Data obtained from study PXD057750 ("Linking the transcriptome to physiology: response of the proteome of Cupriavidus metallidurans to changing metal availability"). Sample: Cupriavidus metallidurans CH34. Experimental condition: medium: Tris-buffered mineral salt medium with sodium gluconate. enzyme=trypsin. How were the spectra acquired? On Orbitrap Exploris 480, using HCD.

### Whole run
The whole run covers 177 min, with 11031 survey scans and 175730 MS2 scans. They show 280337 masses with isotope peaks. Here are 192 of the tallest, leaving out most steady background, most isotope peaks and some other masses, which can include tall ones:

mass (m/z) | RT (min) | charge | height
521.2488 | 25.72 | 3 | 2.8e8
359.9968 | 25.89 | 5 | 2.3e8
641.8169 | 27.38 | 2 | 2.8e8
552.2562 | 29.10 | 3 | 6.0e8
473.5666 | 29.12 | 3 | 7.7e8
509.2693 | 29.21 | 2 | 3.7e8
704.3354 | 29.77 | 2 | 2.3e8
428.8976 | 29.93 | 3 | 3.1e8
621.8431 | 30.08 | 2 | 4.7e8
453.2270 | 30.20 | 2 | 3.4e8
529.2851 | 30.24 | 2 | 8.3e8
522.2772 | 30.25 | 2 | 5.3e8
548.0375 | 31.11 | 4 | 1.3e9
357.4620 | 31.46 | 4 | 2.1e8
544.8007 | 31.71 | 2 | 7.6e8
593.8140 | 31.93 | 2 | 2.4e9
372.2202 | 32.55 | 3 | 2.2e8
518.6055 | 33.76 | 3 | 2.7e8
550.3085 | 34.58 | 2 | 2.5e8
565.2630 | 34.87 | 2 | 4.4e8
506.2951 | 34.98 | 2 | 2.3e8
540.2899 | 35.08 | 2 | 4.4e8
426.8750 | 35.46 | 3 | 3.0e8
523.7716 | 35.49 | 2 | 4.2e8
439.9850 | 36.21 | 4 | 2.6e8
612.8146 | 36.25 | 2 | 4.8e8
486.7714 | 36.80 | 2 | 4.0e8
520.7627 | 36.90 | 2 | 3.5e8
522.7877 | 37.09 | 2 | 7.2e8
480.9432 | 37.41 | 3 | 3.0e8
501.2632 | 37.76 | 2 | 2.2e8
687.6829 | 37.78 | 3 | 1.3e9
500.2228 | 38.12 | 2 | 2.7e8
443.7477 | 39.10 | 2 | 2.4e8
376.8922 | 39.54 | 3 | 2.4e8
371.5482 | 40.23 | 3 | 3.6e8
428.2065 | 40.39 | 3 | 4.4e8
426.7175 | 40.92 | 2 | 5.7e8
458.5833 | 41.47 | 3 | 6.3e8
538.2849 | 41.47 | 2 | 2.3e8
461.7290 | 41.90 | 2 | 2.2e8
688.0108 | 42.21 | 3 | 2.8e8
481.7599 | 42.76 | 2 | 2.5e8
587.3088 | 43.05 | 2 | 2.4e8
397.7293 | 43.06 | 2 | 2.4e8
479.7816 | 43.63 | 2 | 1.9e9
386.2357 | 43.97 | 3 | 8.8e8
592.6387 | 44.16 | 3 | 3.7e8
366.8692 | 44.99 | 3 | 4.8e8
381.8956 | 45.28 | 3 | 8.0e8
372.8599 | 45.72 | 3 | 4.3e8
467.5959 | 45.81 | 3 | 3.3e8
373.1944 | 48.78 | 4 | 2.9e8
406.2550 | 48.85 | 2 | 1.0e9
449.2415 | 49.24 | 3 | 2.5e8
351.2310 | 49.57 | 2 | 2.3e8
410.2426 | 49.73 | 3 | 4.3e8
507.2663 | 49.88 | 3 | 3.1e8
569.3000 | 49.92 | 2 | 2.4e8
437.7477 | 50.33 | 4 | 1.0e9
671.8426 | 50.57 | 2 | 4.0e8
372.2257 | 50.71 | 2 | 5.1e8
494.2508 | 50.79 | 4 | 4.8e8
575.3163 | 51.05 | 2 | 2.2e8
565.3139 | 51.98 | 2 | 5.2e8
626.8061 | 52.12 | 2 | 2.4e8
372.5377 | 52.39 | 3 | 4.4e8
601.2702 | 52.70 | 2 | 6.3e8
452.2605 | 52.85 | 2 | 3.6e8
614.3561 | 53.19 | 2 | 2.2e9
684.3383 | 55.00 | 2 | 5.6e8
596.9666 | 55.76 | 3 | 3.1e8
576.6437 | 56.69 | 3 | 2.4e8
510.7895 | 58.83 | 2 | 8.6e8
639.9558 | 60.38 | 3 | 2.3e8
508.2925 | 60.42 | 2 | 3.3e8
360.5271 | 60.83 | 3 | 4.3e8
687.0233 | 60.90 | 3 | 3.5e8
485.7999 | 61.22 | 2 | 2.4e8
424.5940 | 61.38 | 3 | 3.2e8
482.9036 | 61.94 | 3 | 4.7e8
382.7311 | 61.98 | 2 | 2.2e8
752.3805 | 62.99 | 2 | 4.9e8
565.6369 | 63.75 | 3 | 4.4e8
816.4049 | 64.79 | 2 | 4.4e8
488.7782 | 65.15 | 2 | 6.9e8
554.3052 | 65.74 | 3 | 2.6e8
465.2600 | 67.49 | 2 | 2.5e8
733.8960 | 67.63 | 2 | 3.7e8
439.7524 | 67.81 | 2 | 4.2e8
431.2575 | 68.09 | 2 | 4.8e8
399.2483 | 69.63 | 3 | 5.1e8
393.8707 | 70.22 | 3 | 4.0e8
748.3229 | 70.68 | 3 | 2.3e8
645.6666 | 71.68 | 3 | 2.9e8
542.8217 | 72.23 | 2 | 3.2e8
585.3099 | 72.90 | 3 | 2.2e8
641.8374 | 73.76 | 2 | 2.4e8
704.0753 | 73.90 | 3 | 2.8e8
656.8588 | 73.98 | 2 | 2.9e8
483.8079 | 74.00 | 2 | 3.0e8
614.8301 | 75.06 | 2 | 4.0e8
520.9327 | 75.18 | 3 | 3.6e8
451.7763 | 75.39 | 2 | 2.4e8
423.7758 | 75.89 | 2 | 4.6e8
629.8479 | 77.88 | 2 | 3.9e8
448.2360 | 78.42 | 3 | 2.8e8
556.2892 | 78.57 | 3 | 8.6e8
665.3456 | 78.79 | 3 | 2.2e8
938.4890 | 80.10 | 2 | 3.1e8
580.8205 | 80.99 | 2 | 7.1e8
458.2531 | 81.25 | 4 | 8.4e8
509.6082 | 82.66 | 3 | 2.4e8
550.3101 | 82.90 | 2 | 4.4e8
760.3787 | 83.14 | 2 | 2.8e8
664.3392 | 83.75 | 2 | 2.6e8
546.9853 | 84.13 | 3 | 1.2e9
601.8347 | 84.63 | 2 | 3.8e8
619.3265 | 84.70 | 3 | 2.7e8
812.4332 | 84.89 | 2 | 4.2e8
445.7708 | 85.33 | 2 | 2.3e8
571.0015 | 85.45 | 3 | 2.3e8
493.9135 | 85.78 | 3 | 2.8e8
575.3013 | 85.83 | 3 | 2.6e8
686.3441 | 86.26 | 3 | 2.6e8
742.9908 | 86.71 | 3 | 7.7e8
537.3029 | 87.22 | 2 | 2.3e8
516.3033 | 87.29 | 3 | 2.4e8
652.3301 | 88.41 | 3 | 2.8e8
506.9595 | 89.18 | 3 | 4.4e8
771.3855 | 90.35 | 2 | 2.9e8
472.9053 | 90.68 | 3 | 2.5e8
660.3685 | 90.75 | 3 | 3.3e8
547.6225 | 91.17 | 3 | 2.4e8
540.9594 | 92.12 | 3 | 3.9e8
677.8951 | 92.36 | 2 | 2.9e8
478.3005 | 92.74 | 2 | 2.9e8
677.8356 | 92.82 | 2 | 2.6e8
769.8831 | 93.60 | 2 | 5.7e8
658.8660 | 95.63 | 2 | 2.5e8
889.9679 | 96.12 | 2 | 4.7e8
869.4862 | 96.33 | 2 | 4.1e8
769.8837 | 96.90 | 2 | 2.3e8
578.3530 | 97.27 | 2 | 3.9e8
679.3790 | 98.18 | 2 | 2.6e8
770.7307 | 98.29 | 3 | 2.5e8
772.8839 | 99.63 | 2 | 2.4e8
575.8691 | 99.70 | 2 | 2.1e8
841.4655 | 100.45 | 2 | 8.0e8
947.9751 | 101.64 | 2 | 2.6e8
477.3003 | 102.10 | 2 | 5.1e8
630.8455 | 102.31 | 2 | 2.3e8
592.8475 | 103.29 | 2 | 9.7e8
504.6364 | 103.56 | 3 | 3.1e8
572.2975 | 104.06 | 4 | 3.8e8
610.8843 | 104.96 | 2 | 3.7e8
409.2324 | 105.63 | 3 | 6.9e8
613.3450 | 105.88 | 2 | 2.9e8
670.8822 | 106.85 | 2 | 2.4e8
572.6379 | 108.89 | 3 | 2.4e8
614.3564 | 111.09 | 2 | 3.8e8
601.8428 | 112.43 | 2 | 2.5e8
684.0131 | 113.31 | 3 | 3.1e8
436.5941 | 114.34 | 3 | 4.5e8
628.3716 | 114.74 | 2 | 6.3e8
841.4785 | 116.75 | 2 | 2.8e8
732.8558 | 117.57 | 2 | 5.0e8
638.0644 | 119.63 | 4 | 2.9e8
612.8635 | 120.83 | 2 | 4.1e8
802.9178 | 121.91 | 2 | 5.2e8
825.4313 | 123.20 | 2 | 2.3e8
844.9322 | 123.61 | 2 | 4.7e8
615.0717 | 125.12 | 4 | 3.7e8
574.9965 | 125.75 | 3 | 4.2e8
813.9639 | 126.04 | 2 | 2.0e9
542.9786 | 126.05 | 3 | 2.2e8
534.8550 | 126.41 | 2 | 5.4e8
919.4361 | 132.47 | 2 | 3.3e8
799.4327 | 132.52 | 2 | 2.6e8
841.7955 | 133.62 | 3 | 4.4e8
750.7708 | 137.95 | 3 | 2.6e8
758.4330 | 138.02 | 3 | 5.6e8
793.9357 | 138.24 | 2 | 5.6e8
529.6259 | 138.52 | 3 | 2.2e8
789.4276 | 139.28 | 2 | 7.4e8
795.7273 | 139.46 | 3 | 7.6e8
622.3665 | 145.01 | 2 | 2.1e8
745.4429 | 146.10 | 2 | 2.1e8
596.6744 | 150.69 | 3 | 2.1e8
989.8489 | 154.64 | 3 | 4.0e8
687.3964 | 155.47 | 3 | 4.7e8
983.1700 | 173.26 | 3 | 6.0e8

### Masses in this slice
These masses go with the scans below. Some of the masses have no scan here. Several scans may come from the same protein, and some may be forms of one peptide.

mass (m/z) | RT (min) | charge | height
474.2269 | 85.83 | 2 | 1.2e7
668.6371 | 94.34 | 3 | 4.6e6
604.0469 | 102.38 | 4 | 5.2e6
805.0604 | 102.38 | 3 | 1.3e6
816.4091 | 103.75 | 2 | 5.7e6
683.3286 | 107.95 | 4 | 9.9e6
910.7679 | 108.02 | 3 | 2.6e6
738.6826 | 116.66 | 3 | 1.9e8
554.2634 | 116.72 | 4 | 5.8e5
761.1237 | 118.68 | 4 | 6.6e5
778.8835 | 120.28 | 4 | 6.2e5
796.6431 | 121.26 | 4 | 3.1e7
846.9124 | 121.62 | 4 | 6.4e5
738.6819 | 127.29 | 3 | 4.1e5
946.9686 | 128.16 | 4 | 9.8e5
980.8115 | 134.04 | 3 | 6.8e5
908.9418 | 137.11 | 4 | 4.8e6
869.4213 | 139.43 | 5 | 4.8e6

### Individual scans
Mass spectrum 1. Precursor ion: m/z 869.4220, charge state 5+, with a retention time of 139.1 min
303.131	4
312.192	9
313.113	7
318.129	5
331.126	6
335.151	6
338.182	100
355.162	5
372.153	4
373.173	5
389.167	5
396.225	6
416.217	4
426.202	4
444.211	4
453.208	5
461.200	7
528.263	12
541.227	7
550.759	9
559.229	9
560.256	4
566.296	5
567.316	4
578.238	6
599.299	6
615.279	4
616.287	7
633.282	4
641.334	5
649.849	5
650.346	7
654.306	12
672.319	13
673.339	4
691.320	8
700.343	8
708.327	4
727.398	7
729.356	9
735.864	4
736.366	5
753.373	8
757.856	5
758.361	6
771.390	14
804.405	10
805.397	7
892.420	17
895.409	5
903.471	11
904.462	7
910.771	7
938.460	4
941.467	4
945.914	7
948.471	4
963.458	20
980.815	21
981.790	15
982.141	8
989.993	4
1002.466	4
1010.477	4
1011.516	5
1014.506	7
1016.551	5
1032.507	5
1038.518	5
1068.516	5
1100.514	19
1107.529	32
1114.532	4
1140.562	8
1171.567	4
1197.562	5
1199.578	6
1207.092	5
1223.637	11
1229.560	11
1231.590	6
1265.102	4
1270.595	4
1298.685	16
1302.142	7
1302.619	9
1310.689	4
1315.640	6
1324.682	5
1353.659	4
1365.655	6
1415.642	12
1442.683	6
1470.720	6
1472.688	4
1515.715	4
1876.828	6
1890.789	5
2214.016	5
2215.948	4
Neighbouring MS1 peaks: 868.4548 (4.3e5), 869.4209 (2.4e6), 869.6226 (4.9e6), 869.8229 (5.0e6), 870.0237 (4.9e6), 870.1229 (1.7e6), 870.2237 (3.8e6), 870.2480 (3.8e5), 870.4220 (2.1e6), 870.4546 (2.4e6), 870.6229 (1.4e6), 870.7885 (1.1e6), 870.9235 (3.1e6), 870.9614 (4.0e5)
Candidate: ADGSLDLVSTSNAATPLTTDAKPLLTC(cam)DVWEHAYYIDYR
P(correct): 99%
Peak identities: 338.182 (y2), 1107.529 (y17++), 980.815 (y24+++), 963.458 (y7), 1100.514 (y8), 892.420 (y6), 771.390 (b8), 672.319 (b7), 1415.642 (y10), 654.306 (b7-H2O), 1229.560 (y9), 312.192 (TPL internal), 1302.619 (b14), 550.759 (y8++), 559.229 (b6), 729.356 (y5), 753.373 (b8-H2O), 313.113 (b4-H2O), 910.771 (y22+++), 1014.506 (y25+++), 945.914 (y14++), 541.227 (b6-H2O), 1231.590 (b13), 331.126 (b4), 758.361 (y11++ isotope), 1470.720 (y24++), 1365.655 (y22++), 389.167 (TTDA internal), 1207.092 (y19++), 2214.016 (y17), 373.173 (DGSL internal), 453.208 (y3), 318.129 (TTD internal), 757.856 (y11++), 566.296 (y4), 1890.789 (y14), 444.211 (b5), 1002.466 (y15++), 1171.567 (y18++), 615.279 (y9++), 416.217 (a5), 708.327 (y10++), 426.202 (b5-H2O), 303.131 (a4), 941.467 (b10-H2O), 948.471 (y23+++)
Further peaks fit a co-eluting peptide: LVQNWVDGVEVAPGQIVLLENC(cam)R (3+), giving 335.151 (y2), 578.238 (y4), 691.320 (y5), 804.405 (y6), 903.471 (y7), 1016.551 (y8), 1298.685 (y11)

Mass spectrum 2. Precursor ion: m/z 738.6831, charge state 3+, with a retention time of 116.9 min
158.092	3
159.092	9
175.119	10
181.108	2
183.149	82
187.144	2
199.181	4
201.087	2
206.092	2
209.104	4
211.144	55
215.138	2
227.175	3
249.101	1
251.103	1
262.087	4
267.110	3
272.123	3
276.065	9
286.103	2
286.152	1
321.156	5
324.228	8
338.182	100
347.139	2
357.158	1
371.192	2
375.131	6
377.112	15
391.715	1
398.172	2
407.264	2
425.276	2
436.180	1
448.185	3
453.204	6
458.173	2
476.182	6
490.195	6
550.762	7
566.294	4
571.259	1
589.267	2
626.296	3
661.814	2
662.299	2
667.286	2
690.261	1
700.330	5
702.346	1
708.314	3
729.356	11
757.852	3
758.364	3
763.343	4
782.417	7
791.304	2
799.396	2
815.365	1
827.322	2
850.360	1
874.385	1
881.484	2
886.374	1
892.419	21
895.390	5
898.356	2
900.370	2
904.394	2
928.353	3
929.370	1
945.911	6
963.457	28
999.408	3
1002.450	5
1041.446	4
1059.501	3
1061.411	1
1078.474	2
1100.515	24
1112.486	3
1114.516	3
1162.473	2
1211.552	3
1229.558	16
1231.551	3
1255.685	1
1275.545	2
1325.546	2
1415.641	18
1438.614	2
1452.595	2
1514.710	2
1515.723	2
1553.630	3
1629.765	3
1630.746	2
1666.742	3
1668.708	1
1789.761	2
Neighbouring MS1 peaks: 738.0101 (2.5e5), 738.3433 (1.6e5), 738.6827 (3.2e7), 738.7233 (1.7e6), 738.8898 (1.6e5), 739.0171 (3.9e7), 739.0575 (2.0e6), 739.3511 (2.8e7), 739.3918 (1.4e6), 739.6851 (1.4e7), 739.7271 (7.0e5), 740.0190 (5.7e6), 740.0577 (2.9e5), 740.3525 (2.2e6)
Relative to scan 1, the neutral mass is about 2129.05 Da lighter. The peaks in common include that scan's y8, y8++, y9, y10, y10++, y11++, y14++ and y15++.
Candidate: PLLTC(cam)DVWEHAYYIDYR
P(correct): 99%
Peak identities: 338.182 (y2), 183.149 (a2), 211.144 (b2), 963.457 (y7), 1100.515 (y8), 892.419 (y6), 1415.641 (y10), 1229.558 (y9), 377.112 (TC(cam)D internal), 729.356 (y5), 175.119 (y1), 159.092 (imm W), 276.065 (C(cam)D internal), 324.228 (b3), 550.762 (y8++), 490.195 (LTC(cam)D internal), 945.911 (y14++), 476.182 (TC(cam)DV internal), 453.204 (y3), 375.131 (C(cam)DV internal), 700.330 (b6), 1002.450 (y15++), 895.390 (y13++), 321.156 (y2-NH3), 262.087 (TC(cam) internal), 566.294 (y4), 199.181 (LL-CO internal), 209.104 (HA internal), 267.110 (EH internal), 626.296 (b10++), 227.175 (LL internal), 708.314 (y10++), 1114.516 (b9), 757.852 (y11++), 158.092 (y1-NH3), 1211.552 (y9-H2O), 215.138 (LT internal), 1515.723 (y11 isotope), 187.144 (LT-CO internal), 1630.746 (b13-H2O), 1789.761 (y13), 799.396 (b7), 1514.710 (y11), 181.108 (HA-CO internal), 425.276 (b4), 398.172 (AYY internal), 661.814 (b11++), 407.264 (b4-H2O), 436.180 (y3-NH3), 886.374 (y13-H2O++), 815.365 (y12++)

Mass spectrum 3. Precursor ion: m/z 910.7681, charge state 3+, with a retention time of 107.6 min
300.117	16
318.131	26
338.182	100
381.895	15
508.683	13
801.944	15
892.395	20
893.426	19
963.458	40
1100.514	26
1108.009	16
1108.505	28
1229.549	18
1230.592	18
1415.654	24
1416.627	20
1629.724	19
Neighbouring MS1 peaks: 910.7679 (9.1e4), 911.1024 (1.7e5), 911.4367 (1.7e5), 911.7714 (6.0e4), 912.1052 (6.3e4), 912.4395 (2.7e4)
Against scan 2, the neutral mass is about 516.26 Da heavier. The peaks in common include that scan's y2, y7, y8, y9 and y10.
Candidate: TTDAKPLLTC(cam)DVWEHAYYIDYR
P(correct): 90%
Peak identities: 338.182 (y2), 963.458 (y7), 1100.514 (y8), 318.131 (b3), 1415.654 (y10), 1629.724 (y12), 1229.549 (y9), 300.117 (b3-H2O)

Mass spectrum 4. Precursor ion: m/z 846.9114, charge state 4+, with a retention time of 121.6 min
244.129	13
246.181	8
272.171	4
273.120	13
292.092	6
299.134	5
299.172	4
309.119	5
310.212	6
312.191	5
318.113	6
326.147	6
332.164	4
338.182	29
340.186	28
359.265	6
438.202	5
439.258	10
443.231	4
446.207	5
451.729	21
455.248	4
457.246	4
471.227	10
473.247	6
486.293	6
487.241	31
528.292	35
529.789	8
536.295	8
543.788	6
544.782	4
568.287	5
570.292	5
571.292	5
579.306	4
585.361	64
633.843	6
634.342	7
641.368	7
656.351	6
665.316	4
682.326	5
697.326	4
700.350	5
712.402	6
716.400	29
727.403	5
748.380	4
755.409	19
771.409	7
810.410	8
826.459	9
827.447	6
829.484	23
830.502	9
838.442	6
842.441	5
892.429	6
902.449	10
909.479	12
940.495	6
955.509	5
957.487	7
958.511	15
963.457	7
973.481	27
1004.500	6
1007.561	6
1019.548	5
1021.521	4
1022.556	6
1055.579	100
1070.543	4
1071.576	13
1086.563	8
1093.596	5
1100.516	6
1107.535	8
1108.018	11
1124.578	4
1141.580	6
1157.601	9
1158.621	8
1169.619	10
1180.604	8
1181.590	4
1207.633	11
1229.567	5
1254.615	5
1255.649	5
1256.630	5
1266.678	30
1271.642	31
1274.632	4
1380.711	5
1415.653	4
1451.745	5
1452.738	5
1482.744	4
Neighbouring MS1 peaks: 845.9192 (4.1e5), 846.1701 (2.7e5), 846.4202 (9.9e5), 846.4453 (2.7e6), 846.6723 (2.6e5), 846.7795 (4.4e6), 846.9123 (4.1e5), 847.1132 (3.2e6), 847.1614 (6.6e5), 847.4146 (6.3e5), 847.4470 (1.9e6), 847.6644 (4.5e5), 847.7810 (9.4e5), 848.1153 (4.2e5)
Against scan 3, the neutral mass is about 654.33 Da heavier. Shared peaks include scan 3's y2, y7, y8, y9 and y10.
Candidate: SNAATPLTTDAKPLLTC(cam)DVWEHAYYIDYR
P(correct): 90%
Peak identities: 338.182 (y2), 273.120 (b3), 1107.535 (y17++), 963.457 (y7), 1100.516 (y8), 892.429 (y6), 326.147 (b4-H2O), 438.202 (y6-NH3++), 1229.567 (y9), 1415.653 (y10)

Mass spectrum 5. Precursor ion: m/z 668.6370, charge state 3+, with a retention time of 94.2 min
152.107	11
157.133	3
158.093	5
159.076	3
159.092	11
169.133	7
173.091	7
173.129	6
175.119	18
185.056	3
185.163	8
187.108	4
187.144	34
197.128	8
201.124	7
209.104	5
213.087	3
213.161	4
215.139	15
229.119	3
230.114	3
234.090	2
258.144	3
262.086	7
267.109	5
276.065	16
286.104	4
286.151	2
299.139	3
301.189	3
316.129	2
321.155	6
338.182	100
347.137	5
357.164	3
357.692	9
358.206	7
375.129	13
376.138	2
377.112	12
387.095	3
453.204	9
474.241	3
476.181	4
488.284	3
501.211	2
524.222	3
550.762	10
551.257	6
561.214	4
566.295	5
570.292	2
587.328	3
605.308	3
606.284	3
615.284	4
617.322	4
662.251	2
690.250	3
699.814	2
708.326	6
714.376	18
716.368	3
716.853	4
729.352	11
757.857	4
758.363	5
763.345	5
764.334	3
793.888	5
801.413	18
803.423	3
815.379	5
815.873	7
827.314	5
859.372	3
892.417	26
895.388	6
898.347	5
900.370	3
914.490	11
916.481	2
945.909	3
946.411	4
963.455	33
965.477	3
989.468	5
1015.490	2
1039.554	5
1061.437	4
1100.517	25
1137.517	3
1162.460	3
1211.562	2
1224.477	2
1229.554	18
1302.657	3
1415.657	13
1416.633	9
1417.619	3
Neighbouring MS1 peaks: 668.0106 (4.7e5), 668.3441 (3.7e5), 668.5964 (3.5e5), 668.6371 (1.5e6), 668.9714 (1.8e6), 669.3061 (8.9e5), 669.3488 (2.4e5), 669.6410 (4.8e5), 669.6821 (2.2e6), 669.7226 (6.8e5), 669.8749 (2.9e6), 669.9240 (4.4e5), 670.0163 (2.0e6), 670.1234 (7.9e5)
Relative to scan 2, the neutral mass is about 210.14 Da lighter. The peaks in common include scan 2's y8++, y9, y10, y10++, y11++, y12++, y13++ and y14++. Shifted by that mass: that scan's b4 to 215.139 (b2 here).
Candidate: LTC(cam)DVWEHAYYIDYR
P(correct): 99%
Peak identities: 338.182 (y2), 187.144 (a2), 963.455 (y7), 892.417 (y6), 1100.517 (y8), 1229.554 (y9), 175.119 (y1), 276.065 (C(cam)D internal), 215.139 (b2), 1415.657 (y10), 377.112 (TC(cam)D internal), 729.352 (y5), 159.092 (imm W), 550.762 (y8++), 453.204 (y3), 197.128 (b2-H2O), 262.086 (TC(cam) internal), 201.124 (ID-CO internal), 895.388 (y13++), 708.326 (y10++), 321.155 (y2-NH3), 267.109 (EH internal), 815.379 (y12++), 209.104 (HA internal), 158.093 (y1-NH3), 566.295 (y4), 758.363 (y11++ isotope), 946.411 (y14++ isotope), 476.181 (TC(cam)DV internal), 561.214 (C(cam)DVW internal), 615.284 (y9++), 757.857 (y11++), 229.119 (ID internal), 606.284 (y9-H2O++), 524.222 (WEHA internal), 945.909 (y14++), 357.164 (b3-H2O), 234.090 (TC(cam)-CO internal), 699.814 (y10-NH3++), 501.211 (EHAY internal), 1211.562 (y9-H2O), 316.129 (WE internal)

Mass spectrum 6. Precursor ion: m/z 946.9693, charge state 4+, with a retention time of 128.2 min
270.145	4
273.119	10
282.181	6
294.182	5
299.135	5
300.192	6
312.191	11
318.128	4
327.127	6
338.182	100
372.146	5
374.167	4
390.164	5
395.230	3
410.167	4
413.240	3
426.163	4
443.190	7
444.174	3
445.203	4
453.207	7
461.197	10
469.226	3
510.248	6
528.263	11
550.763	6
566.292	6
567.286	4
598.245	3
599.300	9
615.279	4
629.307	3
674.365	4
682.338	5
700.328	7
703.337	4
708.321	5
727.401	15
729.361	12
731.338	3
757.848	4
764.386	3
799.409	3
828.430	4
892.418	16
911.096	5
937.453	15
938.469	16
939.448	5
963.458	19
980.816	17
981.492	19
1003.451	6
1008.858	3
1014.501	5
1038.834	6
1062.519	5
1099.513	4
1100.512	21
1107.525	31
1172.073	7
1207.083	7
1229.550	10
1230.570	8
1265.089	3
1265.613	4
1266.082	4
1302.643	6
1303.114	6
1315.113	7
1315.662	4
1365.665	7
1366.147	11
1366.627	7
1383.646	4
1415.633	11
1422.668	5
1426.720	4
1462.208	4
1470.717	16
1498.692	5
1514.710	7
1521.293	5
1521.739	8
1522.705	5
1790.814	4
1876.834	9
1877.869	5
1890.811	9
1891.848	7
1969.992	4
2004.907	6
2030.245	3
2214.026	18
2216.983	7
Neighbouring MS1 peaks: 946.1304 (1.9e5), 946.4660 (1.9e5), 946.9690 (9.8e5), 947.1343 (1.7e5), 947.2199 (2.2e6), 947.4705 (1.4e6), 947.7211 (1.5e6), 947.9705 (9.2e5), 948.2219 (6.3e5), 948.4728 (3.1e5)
Against scan 4, the neutral mass is about 400.23 Da heavier. Shared peaks include scan 4's y2, y6, y7, y8, y9, y10 and y17++.
Candidate: LVSTSNAATPLTTDAKPLLTC(cam)DVWEHAYYIDYR
P(correct): 99%
Peak identities: 338.182 (y2), 1107.525 (y17++), 1100.512 (y8), 963.458 (y7), 2214.026 (y17), 980.816 (y24+++), 1470.717 (y24++), 892.418 (y6), 729.361 (y5), 1415.633 (y10), 528.263 (PLTTD internal), 312.191 (TPL internal), 273.119 (SNA internal), 1229.550 (y9), 1890.811 (y14), 599.300 (PLTTDA internal), 453.207 (y3), 700.328 (PLLTC(cam)D internal), 1207.083 (y19++), 1315.113 (y21++), 1365.665 (y22++), 1514.710 (y11), 282.181 (b3-H2O), 550.763 (y8++), 300.192 (b3), 566.292 (y4), 1014.501 (y25+++), 390.164 (STSN internal), 294.182 (TPL-H2O internal), 708.321 (y10++), 374.167 (TSNA internal), 757.848 (y11++), 1426.720 (b15-NH3), 1462.208 (y24-NH3++), 615.279 (y9++), 270.145 (ATP internal), 318.128 (TTD internal), 413.240 (TPLT internal)

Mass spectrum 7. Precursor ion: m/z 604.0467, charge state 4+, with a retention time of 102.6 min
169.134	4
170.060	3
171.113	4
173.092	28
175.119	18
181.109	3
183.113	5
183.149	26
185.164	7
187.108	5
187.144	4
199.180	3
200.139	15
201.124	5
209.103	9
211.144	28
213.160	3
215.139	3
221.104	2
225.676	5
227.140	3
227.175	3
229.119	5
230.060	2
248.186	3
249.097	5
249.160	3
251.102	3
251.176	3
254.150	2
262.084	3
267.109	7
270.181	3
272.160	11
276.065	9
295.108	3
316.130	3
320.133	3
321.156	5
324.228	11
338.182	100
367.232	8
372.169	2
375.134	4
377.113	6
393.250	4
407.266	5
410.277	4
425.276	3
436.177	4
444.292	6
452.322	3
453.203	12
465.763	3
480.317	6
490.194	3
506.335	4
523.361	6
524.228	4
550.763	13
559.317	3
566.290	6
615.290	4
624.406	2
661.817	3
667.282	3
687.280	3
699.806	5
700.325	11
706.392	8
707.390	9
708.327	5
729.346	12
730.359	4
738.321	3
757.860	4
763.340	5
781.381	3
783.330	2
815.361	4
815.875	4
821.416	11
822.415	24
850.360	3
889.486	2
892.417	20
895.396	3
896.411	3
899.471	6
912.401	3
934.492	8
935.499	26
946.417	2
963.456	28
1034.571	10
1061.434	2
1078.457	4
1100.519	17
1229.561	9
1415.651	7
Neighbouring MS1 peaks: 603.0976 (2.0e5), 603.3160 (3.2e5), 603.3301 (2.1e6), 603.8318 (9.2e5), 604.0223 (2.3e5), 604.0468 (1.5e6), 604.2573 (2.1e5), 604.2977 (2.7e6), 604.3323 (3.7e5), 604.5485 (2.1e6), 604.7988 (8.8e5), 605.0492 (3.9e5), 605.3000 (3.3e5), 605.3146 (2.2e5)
Against scan 2, this peptide measures about 199.13 Da heavier. Recurring here: scan 2's y8, y8++, y9, y10, y10++, y11++, y12++ and y13++. Moved by the same mass: that scan's b2 to 410.277 (b4 here), b3 to 523.361 (b5 here), b4 to 624.406 (b6 here), b6 to 899.471 (b8 here).
Candidate: AKPLLTC(cam)DVWEHAYYIDYR
P(correct): 99%
Peak identities: 338.182 (y2), 963.456 (y7), 211.144 (PL internal), 183.149 (PL-CO internal), 892.417 (y6), 175.119 (y1), 1100.519 (y8), 200.139 (b2), 550.763 (y8++), 729.346 (y5), 453.203 (y3), 324.228 (PLL internal), 1229.561 (y9), 276.065 (C(cam)D internal), 209.103 (HA internal), 1415.651 (y10), 267.109 (EH internal), 899.471 (b8), 566.290 (y4), 377.113 (TC(cam)D internal), 523.361 (b5), 201.124 (ID-CO internal), 699.806 (y10-NH3++), 183.113 (b2-NH3), 321.156 (y2-NH3), 249.097 (EH-H2O internal), 229.119 (ID internal), 708.327 (y10++), 375.134 (C(cam)DV internal), 506.335 (b5-NH3), 757.860 (y11++), 187.144 (LT-CO internal), 524.228 (WEHA internal), 393.250 (b4-NH3), 815.361 (y12++), 615.290 (y9++), 410.277 (b4), 436.177 (y3-NH3), 215.139 (LT internal), 781.381 (y18+++), 895.396 (y13++), 425.276 (PLLT internal), 490.194 (LTC(cam)D internal), 199.180 (LL-CO internal), 452.322 (KPLL internal), 262.084 (TC(cam) internal), 227.175 (LL internal), 181.109 (HA-CO internal), 316.130 (WE internal), 946.417 (y7-NH3), 624.406 (b6), 372.169 (HAY internal)

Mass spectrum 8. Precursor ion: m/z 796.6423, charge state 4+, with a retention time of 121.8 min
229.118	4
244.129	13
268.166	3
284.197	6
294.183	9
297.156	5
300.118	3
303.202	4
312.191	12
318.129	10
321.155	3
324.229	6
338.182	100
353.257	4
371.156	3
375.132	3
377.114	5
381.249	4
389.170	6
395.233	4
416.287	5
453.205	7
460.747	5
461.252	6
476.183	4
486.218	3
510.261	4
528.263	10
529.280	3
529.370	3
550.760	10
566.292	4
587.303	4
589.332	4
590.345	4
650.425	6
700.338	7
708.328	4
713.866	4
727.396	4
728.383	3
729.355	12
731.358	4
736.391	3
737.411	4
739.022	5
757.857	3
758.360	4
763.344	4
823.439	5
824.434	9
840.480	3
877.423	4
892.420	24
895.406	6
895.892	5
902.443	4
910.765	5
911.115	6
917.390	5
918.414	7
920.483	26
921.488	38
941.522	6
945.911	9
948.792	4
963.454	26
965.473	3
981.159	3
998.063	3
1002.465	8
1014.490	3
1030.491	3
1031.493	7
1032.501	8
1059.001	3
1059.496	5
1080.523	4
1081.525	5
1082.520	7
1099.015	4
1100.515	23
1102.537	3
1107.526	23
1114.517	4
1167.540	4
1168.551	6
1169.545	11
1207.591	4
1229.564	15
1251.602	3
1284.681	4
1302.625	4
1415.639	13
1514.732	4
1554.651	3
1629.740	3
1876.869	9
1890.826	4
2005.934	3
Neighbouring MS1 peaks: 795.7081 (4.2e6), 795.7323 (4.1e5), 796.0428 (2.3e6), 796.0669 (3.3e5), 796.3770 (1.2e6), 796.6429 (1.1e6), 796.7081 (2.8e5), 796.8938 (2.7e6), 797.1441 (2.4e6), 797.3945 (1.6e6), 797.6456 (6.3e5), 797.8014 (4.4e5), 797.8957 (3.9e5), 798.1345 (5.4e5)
Relative to scan 4, the neutral mass is about 201.08 Da lighter. Shared peaks include scan 4's y2, y6, y7, y8, y9, y10 and y17++.
Candidate: AATPLTTDAKPLLTC(cam)DVWEHAYYIDYR
P(correct): 99%
Peak identities: 338.182 (y2), 963.454 (y7), 892.420 (y6), 1107.526 (y17++), 1100.515 (y8), 1229.564 (y9), 244.129 (b3), 1415.639 (y10), 729.355 (y5), 312.191 (TPL internal), 550.760 (y8++), 318.129 (TTD internal), 528.263 (PLTTD internal), 945.911 (y14++), 294.183 (TPL-H2O internal), 1002.465 (y15++), 1082.520 (y8-H2O), 700.338 (PLLTC(cam)D internal), 453.205 (y3), 324.229 (PLL internal), 911.115 (b24+++), 377.114 (TC(cam)D internal), 1059.496 (y16++ isotope), 910.765 (y22+++), 229.118 (ID internal), 476.183 (TC(cam)DV internal), 1099.015 (y17-NH3++), 566.292 (y4), 758.360 (y11++ isotope), 1890.826 (y14), 708.328 (y10++), 1514.732 (y11), 1629.740 (y12), 300.118 (TTD-H2O internal), 375.132 (C(cam)DV internal), 1102.537 (b20-NH3++), 757.857 (y11++), 1059.001 (y16++), 321.155 (y2-NH3), 1014.490 (y25+++)

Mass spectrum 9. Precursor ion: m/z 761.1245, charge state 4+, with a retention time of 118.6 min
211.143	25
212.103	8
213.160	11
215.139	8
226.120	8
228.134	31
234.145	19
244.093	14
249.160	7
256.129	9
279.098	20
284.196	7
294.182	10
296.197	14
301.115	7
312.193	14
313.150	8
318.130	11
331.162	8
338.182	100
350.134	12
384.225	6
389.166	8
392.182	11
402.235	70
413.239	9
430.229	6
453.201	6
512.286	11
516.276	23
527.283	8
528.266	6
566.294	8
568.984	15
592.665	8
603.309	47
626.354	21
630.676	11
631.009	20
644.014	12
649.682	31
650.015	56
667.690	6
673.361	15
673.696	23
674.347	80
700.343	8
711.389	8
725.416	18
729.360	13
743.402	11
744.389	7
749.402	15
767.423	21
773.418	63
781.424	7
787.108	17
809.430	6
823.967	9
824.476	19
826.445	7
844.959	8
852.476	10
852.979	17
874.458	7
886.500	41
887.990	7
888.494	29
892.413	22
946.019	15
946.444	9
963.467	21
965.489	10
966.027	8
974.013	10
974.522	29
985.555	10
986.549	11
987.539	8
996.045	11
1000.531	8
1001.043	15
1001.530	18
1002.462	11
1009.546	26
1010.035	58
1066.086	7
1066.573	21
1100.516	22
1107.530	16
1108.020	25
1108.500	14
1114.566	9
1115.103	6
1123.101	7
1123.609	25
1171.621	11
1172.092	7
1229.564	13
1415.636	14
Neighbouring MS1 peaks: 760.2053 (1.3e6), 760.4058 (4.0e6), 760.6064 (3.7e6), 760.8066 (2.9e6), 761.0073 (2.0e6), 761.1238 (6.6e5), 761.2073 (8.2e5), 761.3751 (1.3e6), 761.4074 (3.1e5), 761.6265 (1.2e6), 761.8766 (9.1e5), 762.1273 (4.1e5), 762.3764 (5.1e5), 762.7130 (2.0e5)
Compared with scan 8, this peptide measures about 142.07 Da lighter. Recurring here: scan 8's y5, y6, y7, y8, y9, y10, y15++ and y17++.
Candidate: TPLTTDAKPLLTC(cam)DVWEHAYYIDYR
P(correct): 99%
Peak identities: 338.182 (y2), 1100.516 (y8), 892.413 (y6), 963.467 (y7), 1107.530 (y17++), 312.193 (b3), 1415.636 (y10), 729.360 (y5), 1229.564 (y9), 1002.462 (y15++), 294.182 (b3-H2O), 946.444 (y7-NH3), 413.239 (b4), 700.343 (b7), 566.294 (y4), 284.196 (a3), 453.201 (y3)

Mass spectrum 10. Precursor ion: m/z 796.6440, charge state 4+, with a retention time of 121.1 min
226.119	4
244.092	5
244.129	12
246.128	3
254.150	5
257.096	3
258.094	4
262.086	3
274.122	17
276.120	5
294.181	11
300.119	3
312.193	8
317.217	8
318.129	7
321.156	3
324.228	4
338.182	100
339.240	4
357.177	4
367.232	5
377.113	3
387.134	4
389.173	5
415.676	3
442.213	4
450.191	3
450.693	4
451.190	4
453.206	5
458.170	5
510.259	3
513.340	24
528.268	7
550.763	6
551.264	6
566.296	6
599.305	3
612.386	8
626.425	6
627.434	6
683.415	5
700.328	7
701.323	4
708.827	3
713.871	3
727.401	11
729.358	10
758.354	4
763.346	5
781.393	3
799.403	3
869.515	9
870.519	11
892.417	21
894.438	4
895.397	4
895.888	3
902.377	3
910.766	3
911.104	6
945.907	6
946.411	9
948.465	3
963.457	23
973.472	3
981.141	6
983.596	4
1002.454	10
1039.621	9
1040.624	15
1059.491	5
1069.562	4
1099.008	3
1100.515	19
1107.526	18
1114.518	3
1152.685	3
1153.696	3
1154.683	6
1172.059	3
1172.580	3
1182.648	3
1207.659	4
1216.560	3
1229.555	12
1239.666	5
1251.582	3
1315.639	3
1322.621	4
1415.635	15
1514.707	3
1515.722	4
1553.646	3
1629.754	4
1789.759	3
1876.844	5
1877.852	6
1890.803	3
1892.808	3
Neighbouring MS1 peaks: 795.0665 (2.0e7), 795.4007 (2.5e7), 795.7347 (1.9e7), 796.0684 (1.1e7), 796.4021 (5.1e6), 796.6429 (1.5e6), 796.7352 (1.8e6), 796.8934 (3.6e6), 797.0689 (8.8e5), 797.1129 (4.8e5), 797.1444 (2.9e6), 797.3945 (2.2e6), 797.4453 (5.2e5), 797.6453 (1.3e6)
Same precursor as scan 8. Recurring here: that scan's y10, y11, y12, y14, y14++, y15++, y17++ and y22+++.
Candidate: AATPLTTDAKPLLTC(cam)DVWEHAYYIDYR
P(correct): 99%
Peak identities: 338.182 (y2), 963.457 (y7), 892.417 (y6), 1100.515 (y8), 1107.526 (y17++), 1415.635 (y10), 1229.555 (y9), 244.129 (b3), 294.181 (TPL-H2O internal), 729.358 (y5), 1002.454 (y15++), 946.411 (y14++ isotope), 312.193 (TPL internal), 528.268 (PLTTD internal), 318.129 (TTD internal), 945.907 (y14++), 911.104 (b24+++), 551.264 (y8++ isotope), 550.763 (y8++), 566.296 (y4), 453.206 (y3), 226.119 (b3-H2O), 895.397 (y13++), 339.240 (KPL internal), 324.228 (PLL internal), 1515.722 (y11 isotope), 1629.754 (y12), 1789.759 (y13), 599.305 (PLTTDA internal), 321.156 (y2-NH3), 377.113 (TC(cam)D internal), 781.393 (y18+++), 910.766 (y22+++), 1890.803 (y14), 262.086 (TC(cam) internal), 1099.008 (y17-NH3++), 300.119 (TTD-H2O internal), 1514.707 (y11), 948.465 (y23+++)

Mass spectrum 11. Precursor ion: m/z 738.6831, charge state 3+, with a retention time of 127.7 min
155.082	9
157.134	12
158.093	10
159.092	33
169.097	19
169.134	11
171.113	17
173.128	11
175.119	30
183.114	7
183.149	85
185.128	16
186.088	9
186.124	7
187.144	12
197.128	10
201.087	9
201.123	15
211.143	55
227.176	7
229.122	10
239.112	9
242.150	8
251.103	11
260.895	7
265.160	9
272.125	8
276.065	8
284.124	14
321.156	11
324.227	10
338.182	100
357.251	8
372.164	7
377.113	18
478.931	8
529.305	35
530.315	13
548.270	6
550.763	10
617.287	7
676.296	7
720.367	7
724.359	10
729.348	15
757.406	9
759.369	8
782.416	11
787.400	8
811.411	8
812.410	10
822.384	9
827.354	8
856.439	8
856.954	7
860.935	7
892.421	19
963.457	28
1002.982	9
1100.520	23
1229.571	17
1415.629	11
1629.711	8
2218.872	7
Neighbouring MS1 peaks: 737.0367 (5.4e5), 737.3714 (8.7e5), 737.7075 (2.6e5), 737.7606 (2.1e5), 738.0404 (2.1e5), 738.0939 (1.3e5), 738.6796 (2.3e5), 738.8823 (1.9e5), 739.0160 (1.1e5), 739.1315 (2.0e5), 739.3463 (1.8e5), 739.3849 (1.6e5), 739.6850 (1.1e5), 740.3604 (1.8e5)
The same precursor as scan 2, but 11 min later. Shared peaks include that scan's y2, y5, y6, y7, y8, y8++, y9 and y10.
Candidate: PLLTC(cam)DVWEHAYYIDYR
P(correct): 99%
Peak identities: 338.182 (y2), 183.149 (a2), 211.143 (b2), 159.092 (imm W), 175.119 (y1), 963.457 (y7), 1100.520 (y8), 892.421 (y6), 377.113 (TC(cam)D internal), 1229.571 (y9), 729.348 (y5), 1415.629 (y10), 321.156 (y2-NH3), 158.093 (y1-NH3), 550.763 (y8++), 324.227 (b3), 276.065 (C(cam)D internal), 1629.711 (y12), 617.287 (b10-H2O++), 227.176 (LL internal), 372.164 (HAY internal)

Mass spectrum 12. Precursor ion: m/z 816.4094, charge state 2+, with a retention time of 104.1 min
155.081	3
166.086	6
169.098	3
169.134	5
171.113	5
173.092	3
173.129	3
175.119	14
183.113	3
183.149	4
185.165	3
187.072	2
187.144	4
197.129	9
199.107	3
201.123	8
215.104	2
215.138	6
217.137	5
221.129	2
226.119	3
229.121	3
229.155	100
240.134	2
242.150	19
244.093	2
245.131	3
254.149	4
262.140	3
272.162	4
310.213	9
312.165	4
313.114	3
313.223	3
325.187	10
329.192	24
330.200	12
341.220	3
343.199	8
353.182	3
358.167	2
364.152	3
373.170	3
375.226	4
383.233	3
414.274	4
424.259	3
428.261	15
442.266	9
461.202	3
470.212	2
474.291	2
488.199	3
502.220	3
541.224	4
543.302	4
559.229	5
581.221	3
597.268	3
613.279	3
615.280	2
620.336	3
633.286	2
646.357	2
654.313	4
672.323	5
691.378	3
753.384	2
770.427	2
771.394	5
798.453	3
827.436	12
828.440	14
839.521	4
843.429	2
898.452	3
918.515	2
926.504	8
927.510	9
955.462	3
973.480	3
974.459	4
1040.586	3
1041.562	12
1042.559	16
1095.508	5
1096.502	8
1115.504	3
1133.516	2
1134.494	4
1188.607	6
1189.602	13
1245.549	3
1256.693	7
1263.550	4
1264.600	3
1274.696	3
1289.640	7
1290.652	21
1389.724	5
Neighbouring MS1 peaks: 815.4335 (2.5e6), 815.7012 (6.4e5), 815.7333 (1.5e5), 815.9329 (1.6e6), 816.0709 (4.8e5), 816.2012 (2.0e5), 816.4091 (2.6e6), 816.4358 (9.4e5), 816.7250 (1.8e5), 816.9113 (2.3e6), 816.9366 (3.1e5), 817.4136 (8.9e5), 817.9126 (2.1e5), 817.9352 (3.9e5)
Relative to scan 1, this peptide measures about 2711.27 Da lighter. The peaks in common include that scan's b6, b7 and b8.
Candidate: ADGSLDLVSTSNAATPL
P(correct): 99%
Peak identities: 229.155 (y2), 330.200 (y3), 1188.607 (y12), 771.394 (b8), 672.323 (b7), 559.229 (b6), 541.224 (b6-H2O), 654.313 (b7-H2O), 373.170 (DGSL internal), 383.233 (y4-H2O), 313.114 (b4-H2O), 753.384 (b8-H2O), 187.072 (b2), 244.093 (b3), 843.429 (y9-H2O)

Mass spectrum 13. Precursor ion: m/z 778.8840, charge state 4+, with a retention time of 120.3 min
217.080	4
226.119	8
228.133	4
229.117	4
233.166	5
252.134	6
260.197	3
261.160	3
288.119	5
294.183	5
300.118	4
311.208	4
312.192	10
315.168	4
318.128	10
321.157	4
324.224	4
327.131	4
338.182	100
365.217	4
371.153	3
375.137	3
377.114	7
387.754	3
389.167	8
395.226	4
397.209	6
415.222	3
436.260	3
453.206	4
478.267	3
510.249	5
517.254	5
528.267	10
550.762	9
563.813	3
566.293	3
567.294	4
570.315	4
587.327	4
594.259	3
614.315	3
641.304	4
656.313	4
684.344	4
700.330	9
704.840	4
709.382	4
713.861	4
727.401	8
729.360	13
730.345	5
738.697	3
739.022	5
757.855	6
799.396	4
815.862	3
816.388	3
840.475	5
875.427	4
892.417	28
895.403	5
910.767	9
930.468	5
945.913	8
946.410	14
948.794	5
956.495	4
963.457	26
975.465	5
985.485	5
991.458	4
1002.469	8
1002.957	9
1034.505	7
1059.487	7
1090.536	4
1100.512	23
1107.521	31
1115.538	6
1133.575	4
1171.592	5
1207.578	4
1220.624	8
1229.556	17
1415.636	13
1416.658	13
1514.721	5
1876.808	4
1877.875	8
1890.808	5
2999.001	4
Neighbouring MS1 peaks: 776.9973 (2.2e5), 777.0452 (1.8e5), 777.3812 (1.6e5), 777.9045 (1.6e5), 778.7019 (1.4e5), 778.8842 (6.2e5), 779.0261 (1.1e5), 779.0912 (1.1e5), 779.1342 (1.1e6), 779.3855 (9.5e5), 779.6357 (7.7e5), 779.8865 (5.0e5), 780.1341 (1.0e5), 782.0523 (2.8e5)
Compared with scan 8, this peptide measures about 71.03 Da lighter. Shared peaks include that scan's y9, y10, y11, y11++, y14, y14++, y17++ and y22+++.
Candidate: ATPLTTDAKPLLTC(cam)DVWEHAYYIDYR
P(correct): 99%
Peak identities: 338.182 (y2), 1107.521 (y17++), 892.417 (y6), 963.457 (y7), 1100.512 (y8), 1229.556 (y9), 946.410 (y14++ isotope), 729.360 (y5), 1415.636 (y10), 312.192 (TPL internal), 528.267 (PLTTD internal), 318.128 (TTD internal), 550.762 (y8++), 910.767 (y22+++), 700.330 (PLLTC(cam)D internal), 389.167 (TTDA internal), 945.913 (y14++), 377.114 (TC(cam)D internal), 252.134 (b3-H2O), 757.855 (y11++), 294.183 (TPL-H2O internal), 1890.808 (y14), 1514.721 (y11), 288.119 (TDA internal), 300.118 (TTD-H2O internal), 453.206 (y3), 321.157 (y2-NH3), 315.168 (DAK internal), 217.080 (TD internal), 365.217 (b4-H2O), 229.117 (ID internal), 566.293 (y4)

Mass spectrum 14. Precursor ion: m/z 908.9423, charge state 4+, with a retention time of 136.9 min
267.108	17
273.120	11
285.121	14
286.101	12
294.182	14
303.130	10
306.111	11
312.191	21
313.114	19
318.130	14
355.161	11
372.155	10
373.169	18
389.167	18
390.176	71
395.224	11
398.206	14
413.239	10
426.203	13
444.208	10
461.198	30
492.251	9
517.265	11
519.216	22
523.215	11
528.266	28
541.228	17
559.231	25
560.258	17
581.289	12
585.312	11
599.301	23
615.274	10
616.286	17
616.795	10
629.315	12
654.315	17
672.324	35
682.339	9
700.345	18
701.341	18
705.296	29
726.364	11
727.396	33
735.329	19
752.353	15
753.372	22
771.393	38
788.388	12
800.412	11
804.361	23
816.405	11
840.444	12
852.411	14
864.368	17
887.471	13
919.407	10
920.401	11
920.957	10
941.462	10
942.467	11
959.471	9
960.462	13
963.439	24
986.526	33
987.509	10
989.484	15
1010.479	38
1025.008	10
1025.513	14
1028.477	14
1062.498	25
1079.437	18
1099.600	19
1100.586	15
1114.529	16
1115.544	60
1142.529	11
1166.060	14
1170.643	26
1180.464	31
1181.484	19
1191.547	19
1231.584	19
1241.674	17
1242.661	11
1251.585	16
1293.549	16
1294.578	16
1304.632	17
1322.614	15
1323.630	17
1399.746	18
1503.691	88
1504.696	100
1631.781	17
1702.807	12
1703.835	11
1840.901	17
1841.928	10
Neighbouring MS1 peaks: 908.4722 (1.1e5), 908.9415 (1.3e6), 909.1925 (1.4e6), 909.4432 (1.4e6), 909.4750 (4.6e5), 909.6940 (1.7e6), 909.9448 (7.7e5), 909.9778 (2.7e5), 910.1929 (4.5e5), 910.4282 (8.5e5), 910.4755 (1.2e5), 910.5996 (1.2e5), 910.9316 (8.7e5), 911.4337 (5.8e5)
Compared with scan 1, the neutral mass is about 710.33 Da lighter. Shared peaks include that scan's b5, b6, b7, b8 and b13. Shifted by that mass: scan 1's y8 to 390.176 (y3 here), y9 to 519.216 (y4 here), y10 to 705.296 (y5 here), y14 to 1180.464 (y9 here), y17 to 1503.691 (y12 here).
Candidate: ADGSLDLVSTSNAATPLTTDAKPLLTC(cam)DVWEHAY
P(correct): 99%
Peak identities: 1504.696 (y12 isotope), 1503.691 (y12), 390.176 (y3), 1115.544 (y19++), 1010.479 (y17++), 771.393 (b8), 672.324 (b7), 1180.464 (y9), 705.296 (y5), 528.266 (PLTTD internal), 559.231 (b6), 599.301 (PLTTDA internal), 804.361 (y6), 519.216 (y4), 753.372 (b8-H2O), 312.191 (TPL internal), 313.114 (b4-H2O), 1231.584 (b13), 1079.437 (y8), 389.167 (TTDA internal), 373.169 (DGSL internal), 541.228 (b6-H2O), 1631.781 (y13), 654.315 (b7-H2O), 1293.549 (y10), 752.353 (y12++), 285.121 (TSN-H2O internal), 294.182 (TPL-H2O internal), 1166.060 (y20++), 1025.513 (y28+++), 1028.477 (b11-H2O), 318.130 (TTD internal), 426.203 (b5-H2O), 1702.807 (y14), 1142.529 (b12-H2O), 816.405 (y13++), 273.120 (SNA internal), 942.467 (b10-H2O isotope), 413.239 (TPLT internal), 941.462 (b10-H2O), 303.130 (TSN internal), 919.407 (y7), 444.208 (b5), 959.471 (b10)

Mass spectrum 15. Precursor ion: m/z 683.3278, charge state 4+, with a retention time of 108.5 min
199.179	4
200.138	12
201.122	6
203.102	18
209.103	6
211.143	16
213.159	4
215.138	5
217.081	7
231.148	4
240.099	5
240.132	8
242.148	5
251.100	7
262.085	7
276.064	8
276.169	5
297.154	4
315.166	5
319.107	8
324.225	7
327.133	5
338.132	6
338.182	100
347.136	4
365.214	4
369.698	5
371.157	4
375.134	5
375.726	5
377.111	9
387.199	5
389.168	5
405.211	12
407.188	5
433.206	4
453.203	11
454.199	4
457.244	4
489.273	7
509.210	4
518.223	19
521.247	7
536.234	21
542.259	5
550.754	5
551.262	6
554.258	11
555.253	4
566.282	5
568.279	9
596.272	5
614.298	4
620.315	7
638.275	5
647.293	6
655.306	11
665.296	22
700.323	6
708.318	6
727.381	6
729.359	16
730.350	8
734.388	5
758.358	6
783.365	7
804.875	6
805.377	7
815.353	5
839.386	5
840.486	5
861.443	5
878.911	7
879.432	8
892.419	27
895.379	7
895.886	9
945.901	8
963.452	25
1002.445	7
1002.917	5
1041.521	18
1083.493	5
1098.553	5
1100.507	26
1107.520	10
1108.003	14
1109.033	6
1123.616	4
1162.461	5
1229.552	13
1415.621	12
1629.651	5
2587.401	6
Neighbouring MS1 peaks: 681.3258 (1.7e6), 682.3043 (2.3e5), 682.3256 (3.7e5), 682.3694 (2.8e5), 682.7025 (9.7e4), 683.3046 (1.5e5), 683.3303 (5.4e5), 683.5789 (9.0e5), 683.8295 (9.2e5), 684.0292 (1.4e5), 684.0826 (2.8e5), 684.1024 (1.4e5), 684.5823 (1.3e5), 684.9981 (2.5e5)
The same neutral mass as scan 3, in a different charge state. Recurring here: scan 3's y2, y7, y8 and y9.
Candidate: TTDAKPLLTC(cam)DVWEHAYYIDYR
P(correct): 99%
Peak identities: 338.182 (y2), 892.419 (y6), 1100.507 (y8), 963.452 (y7), 203.102 (b2), 729.359 (y5), 1229.552 (y9), 1415.621 (y10), 453.203 (y3), 1107.520 (y17++), 377.111 (TC(cam)D internal), 895.886 (y13++ isotope), 945.901 (y14++), 1002.445 (y15++), 324.225 (PLL internal), 895.379 (y13++), 727.381 (b7), 708.318 (y10++), 389.168 (b4), 550.754 (y8++), 840.486 (b8), 375.134 (C(cam)DV internal), 815.353 (y12++), 315.166 (DAK internal), 566.282 (y4), 1083.493 (y8-NH3), 542.259 (y8-NH3++), 371.157 (b4-H2O)

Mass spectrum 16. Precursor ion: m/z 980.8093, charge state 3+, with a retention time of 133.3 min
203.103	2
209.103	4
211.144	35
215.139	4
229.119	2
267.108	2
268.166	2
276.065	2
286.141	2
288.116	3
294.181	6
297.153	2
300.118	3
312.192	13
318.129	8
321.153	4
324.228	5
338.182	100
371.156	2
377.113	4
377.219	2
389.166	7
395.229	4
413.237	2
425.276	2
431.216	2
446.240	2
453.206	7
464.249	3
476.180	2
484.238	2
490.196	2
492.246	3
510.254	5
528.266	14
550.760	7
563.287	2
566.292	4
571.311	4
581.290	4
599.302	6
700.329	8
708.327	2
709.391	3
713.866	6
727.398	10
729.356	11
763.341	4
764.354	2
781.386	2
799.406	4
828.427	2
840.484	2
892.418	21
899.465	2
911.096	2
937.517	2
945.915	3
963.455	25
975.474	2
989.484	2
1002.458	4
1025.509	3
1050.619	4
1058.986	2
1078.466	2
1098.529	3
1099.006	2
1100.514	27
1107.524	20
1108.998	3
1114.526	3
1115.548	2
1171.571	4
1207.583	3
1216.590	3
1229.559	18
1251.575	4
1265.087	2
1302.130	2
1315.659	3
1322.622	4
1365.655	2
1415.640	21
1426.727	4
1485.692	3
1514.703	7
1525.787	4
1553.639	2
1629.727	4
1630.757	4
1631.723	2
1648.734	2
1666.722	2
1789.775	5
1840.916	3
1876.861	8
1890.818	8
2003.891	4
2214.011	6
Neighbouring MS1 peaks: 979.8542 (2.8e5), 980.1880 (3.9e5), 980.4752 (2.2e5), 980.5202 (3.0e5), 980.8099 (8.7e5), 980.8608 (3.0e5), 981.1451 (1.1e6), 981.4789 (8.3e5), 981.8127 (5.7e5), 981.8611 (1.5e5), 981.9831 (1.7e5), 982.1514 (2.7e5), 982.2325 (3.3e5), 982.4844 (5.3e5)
Compared with scan 9, the neutral mass is about 101.06 Da lighter. Recurring here: scan 9's y5, y6, y7, y8, y9, y10, y15++ and y17++.
Candidate: PLTTDAKPLLTC(cam)DVWEHAYYIDYR
P(correct): 99%
Peak identities: 338.182 (y2), 211.144 (b2), 1100.514 (y8), 963.455 (y7), 892.418 (y6), 1415.640 (y10), 1107.524 (y17++), 1229.559 (y9), 528.266 (b5), 312.192 (b3), 729.356 (y5), 727.398 (b7), 700.329 (PLLTC(cam)D internal), 1890.818 (y14), 318.129 (TTD internal), 550.760 (y8++), 389.166 (TTDA internal), 453.206 (y3), 1514.703 (y11), 713.866 (b13++), 599.302 (b6), 294.181 (b3-H2O), 2214.011 (y17), 324.228 (PLL internal), 1789.775 (y13), 510.254 (b5-H2O), 215.139 (LT internal), 1629.727 (y12), 395.229 (b4-H2O), 581.290 (b6-H2O), 209.103 (HA internal), 1002.458 (y15++), 1426.727 (b13), 377.113 (TC(cam)D internal), 2003.891 (y15), 321.153 (y2-NH3), 1525.787 (b14), 566.292 (y4), 1050.619 (b10), 571.311 (a6), 1171.571 (y18++), 300.118 (TTD-H2O internal), 1840.916 (b16), 709.391 (b7-H2O), 1098.529 (y17-H2O++), 945.915 (y14++), 989.484 (b17++), 413.237 (b4), 267.108 (EH internal), 490.196 (LTC(cam)D internal), 1058.986 (y16++), 1365.655 (y22++), 425.276 (PLLT internal), 476.180 (TC(cam)DV internal), 276.065 (C(cam)D internal), 203.103 (TT internal), 708.327 (y10++), 229.119 (ID internal), 431.216 (LTTD internal), 1099.006 (y17-NH3++), 1302.130 (b22++)

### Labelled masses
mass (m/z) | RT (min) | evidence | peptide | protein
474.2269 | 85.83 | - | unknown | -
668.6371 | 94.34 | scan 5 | LTC(cam)DVWEHAYYIDYR | sodB
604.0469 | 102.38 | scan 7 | AKPLLTC(cam)DVWEHAYYIDYR | sodB
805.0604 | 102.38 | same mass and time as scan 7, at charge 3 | AKPLLTC(cam)DVWEHAYYIDYR | sodB
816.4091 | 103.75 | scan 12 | ADGSLDLVSTSNAATPL | sodB
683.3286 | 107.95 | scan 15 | TTDAKPLLTC(cam)DVWEHAYYIDYR | sodB
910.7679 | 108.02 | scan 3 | TTDAKPLLTC(cam)DVWEHAYYIDYR | sodB
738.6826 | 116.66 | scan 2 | PLLTC(cam)DVWEHAYYIDYR | sodB
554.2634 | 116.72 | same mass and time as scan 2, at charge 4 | PLLTC(cam)DVWEHAYYIDYR | sodB
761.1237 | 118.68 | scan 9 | TPLTTDAKPLLTC(cam)DVWEHAYYIDYR | sodB
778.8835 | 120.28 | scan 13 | ATPLTTDAKPLLTC(cam)DVWEHAYYIDYR | sodB
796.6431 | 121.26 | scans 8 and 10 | AATPLTTDAKPLLTC(cam)DVWEHAYYIDYR | sodB
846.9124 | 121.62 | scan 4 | SNAATPLTTDAKPLLTC(cam)DVWEHAYYIDYR | sodB
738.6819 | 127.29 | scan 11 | PLLTC(cam)DVWEHAYYIDYR | sodB
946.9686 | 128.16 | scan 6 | LVSTSNAATPLTTDAKPLLTC(cam)DVWEHAYYIDYR | sodB
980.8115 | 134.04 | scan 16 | PLTTDAKPLLTC(cam)DVWEHAYYIDYR | sodB
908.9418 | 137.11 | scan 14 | ADGSLDLVSTSNAATPLTTDAKPLLTC(cam)DVWEHAY | sodB
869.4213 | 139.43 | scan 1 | ADGSLDLVSTSNAATPLTTDAKPLLTC(cam)DVWEHAYYIDYR | sodB

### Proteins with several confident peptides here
- Scans 1, 2, 3, 4, 5, 6, 7, 8, 9, 10, 11, 12, 13, 14, 15 and 16: 13 peptides of Superoxide dismutase (sodB, Q1LR01). These scans cover residues 130-168 of its 192 residues.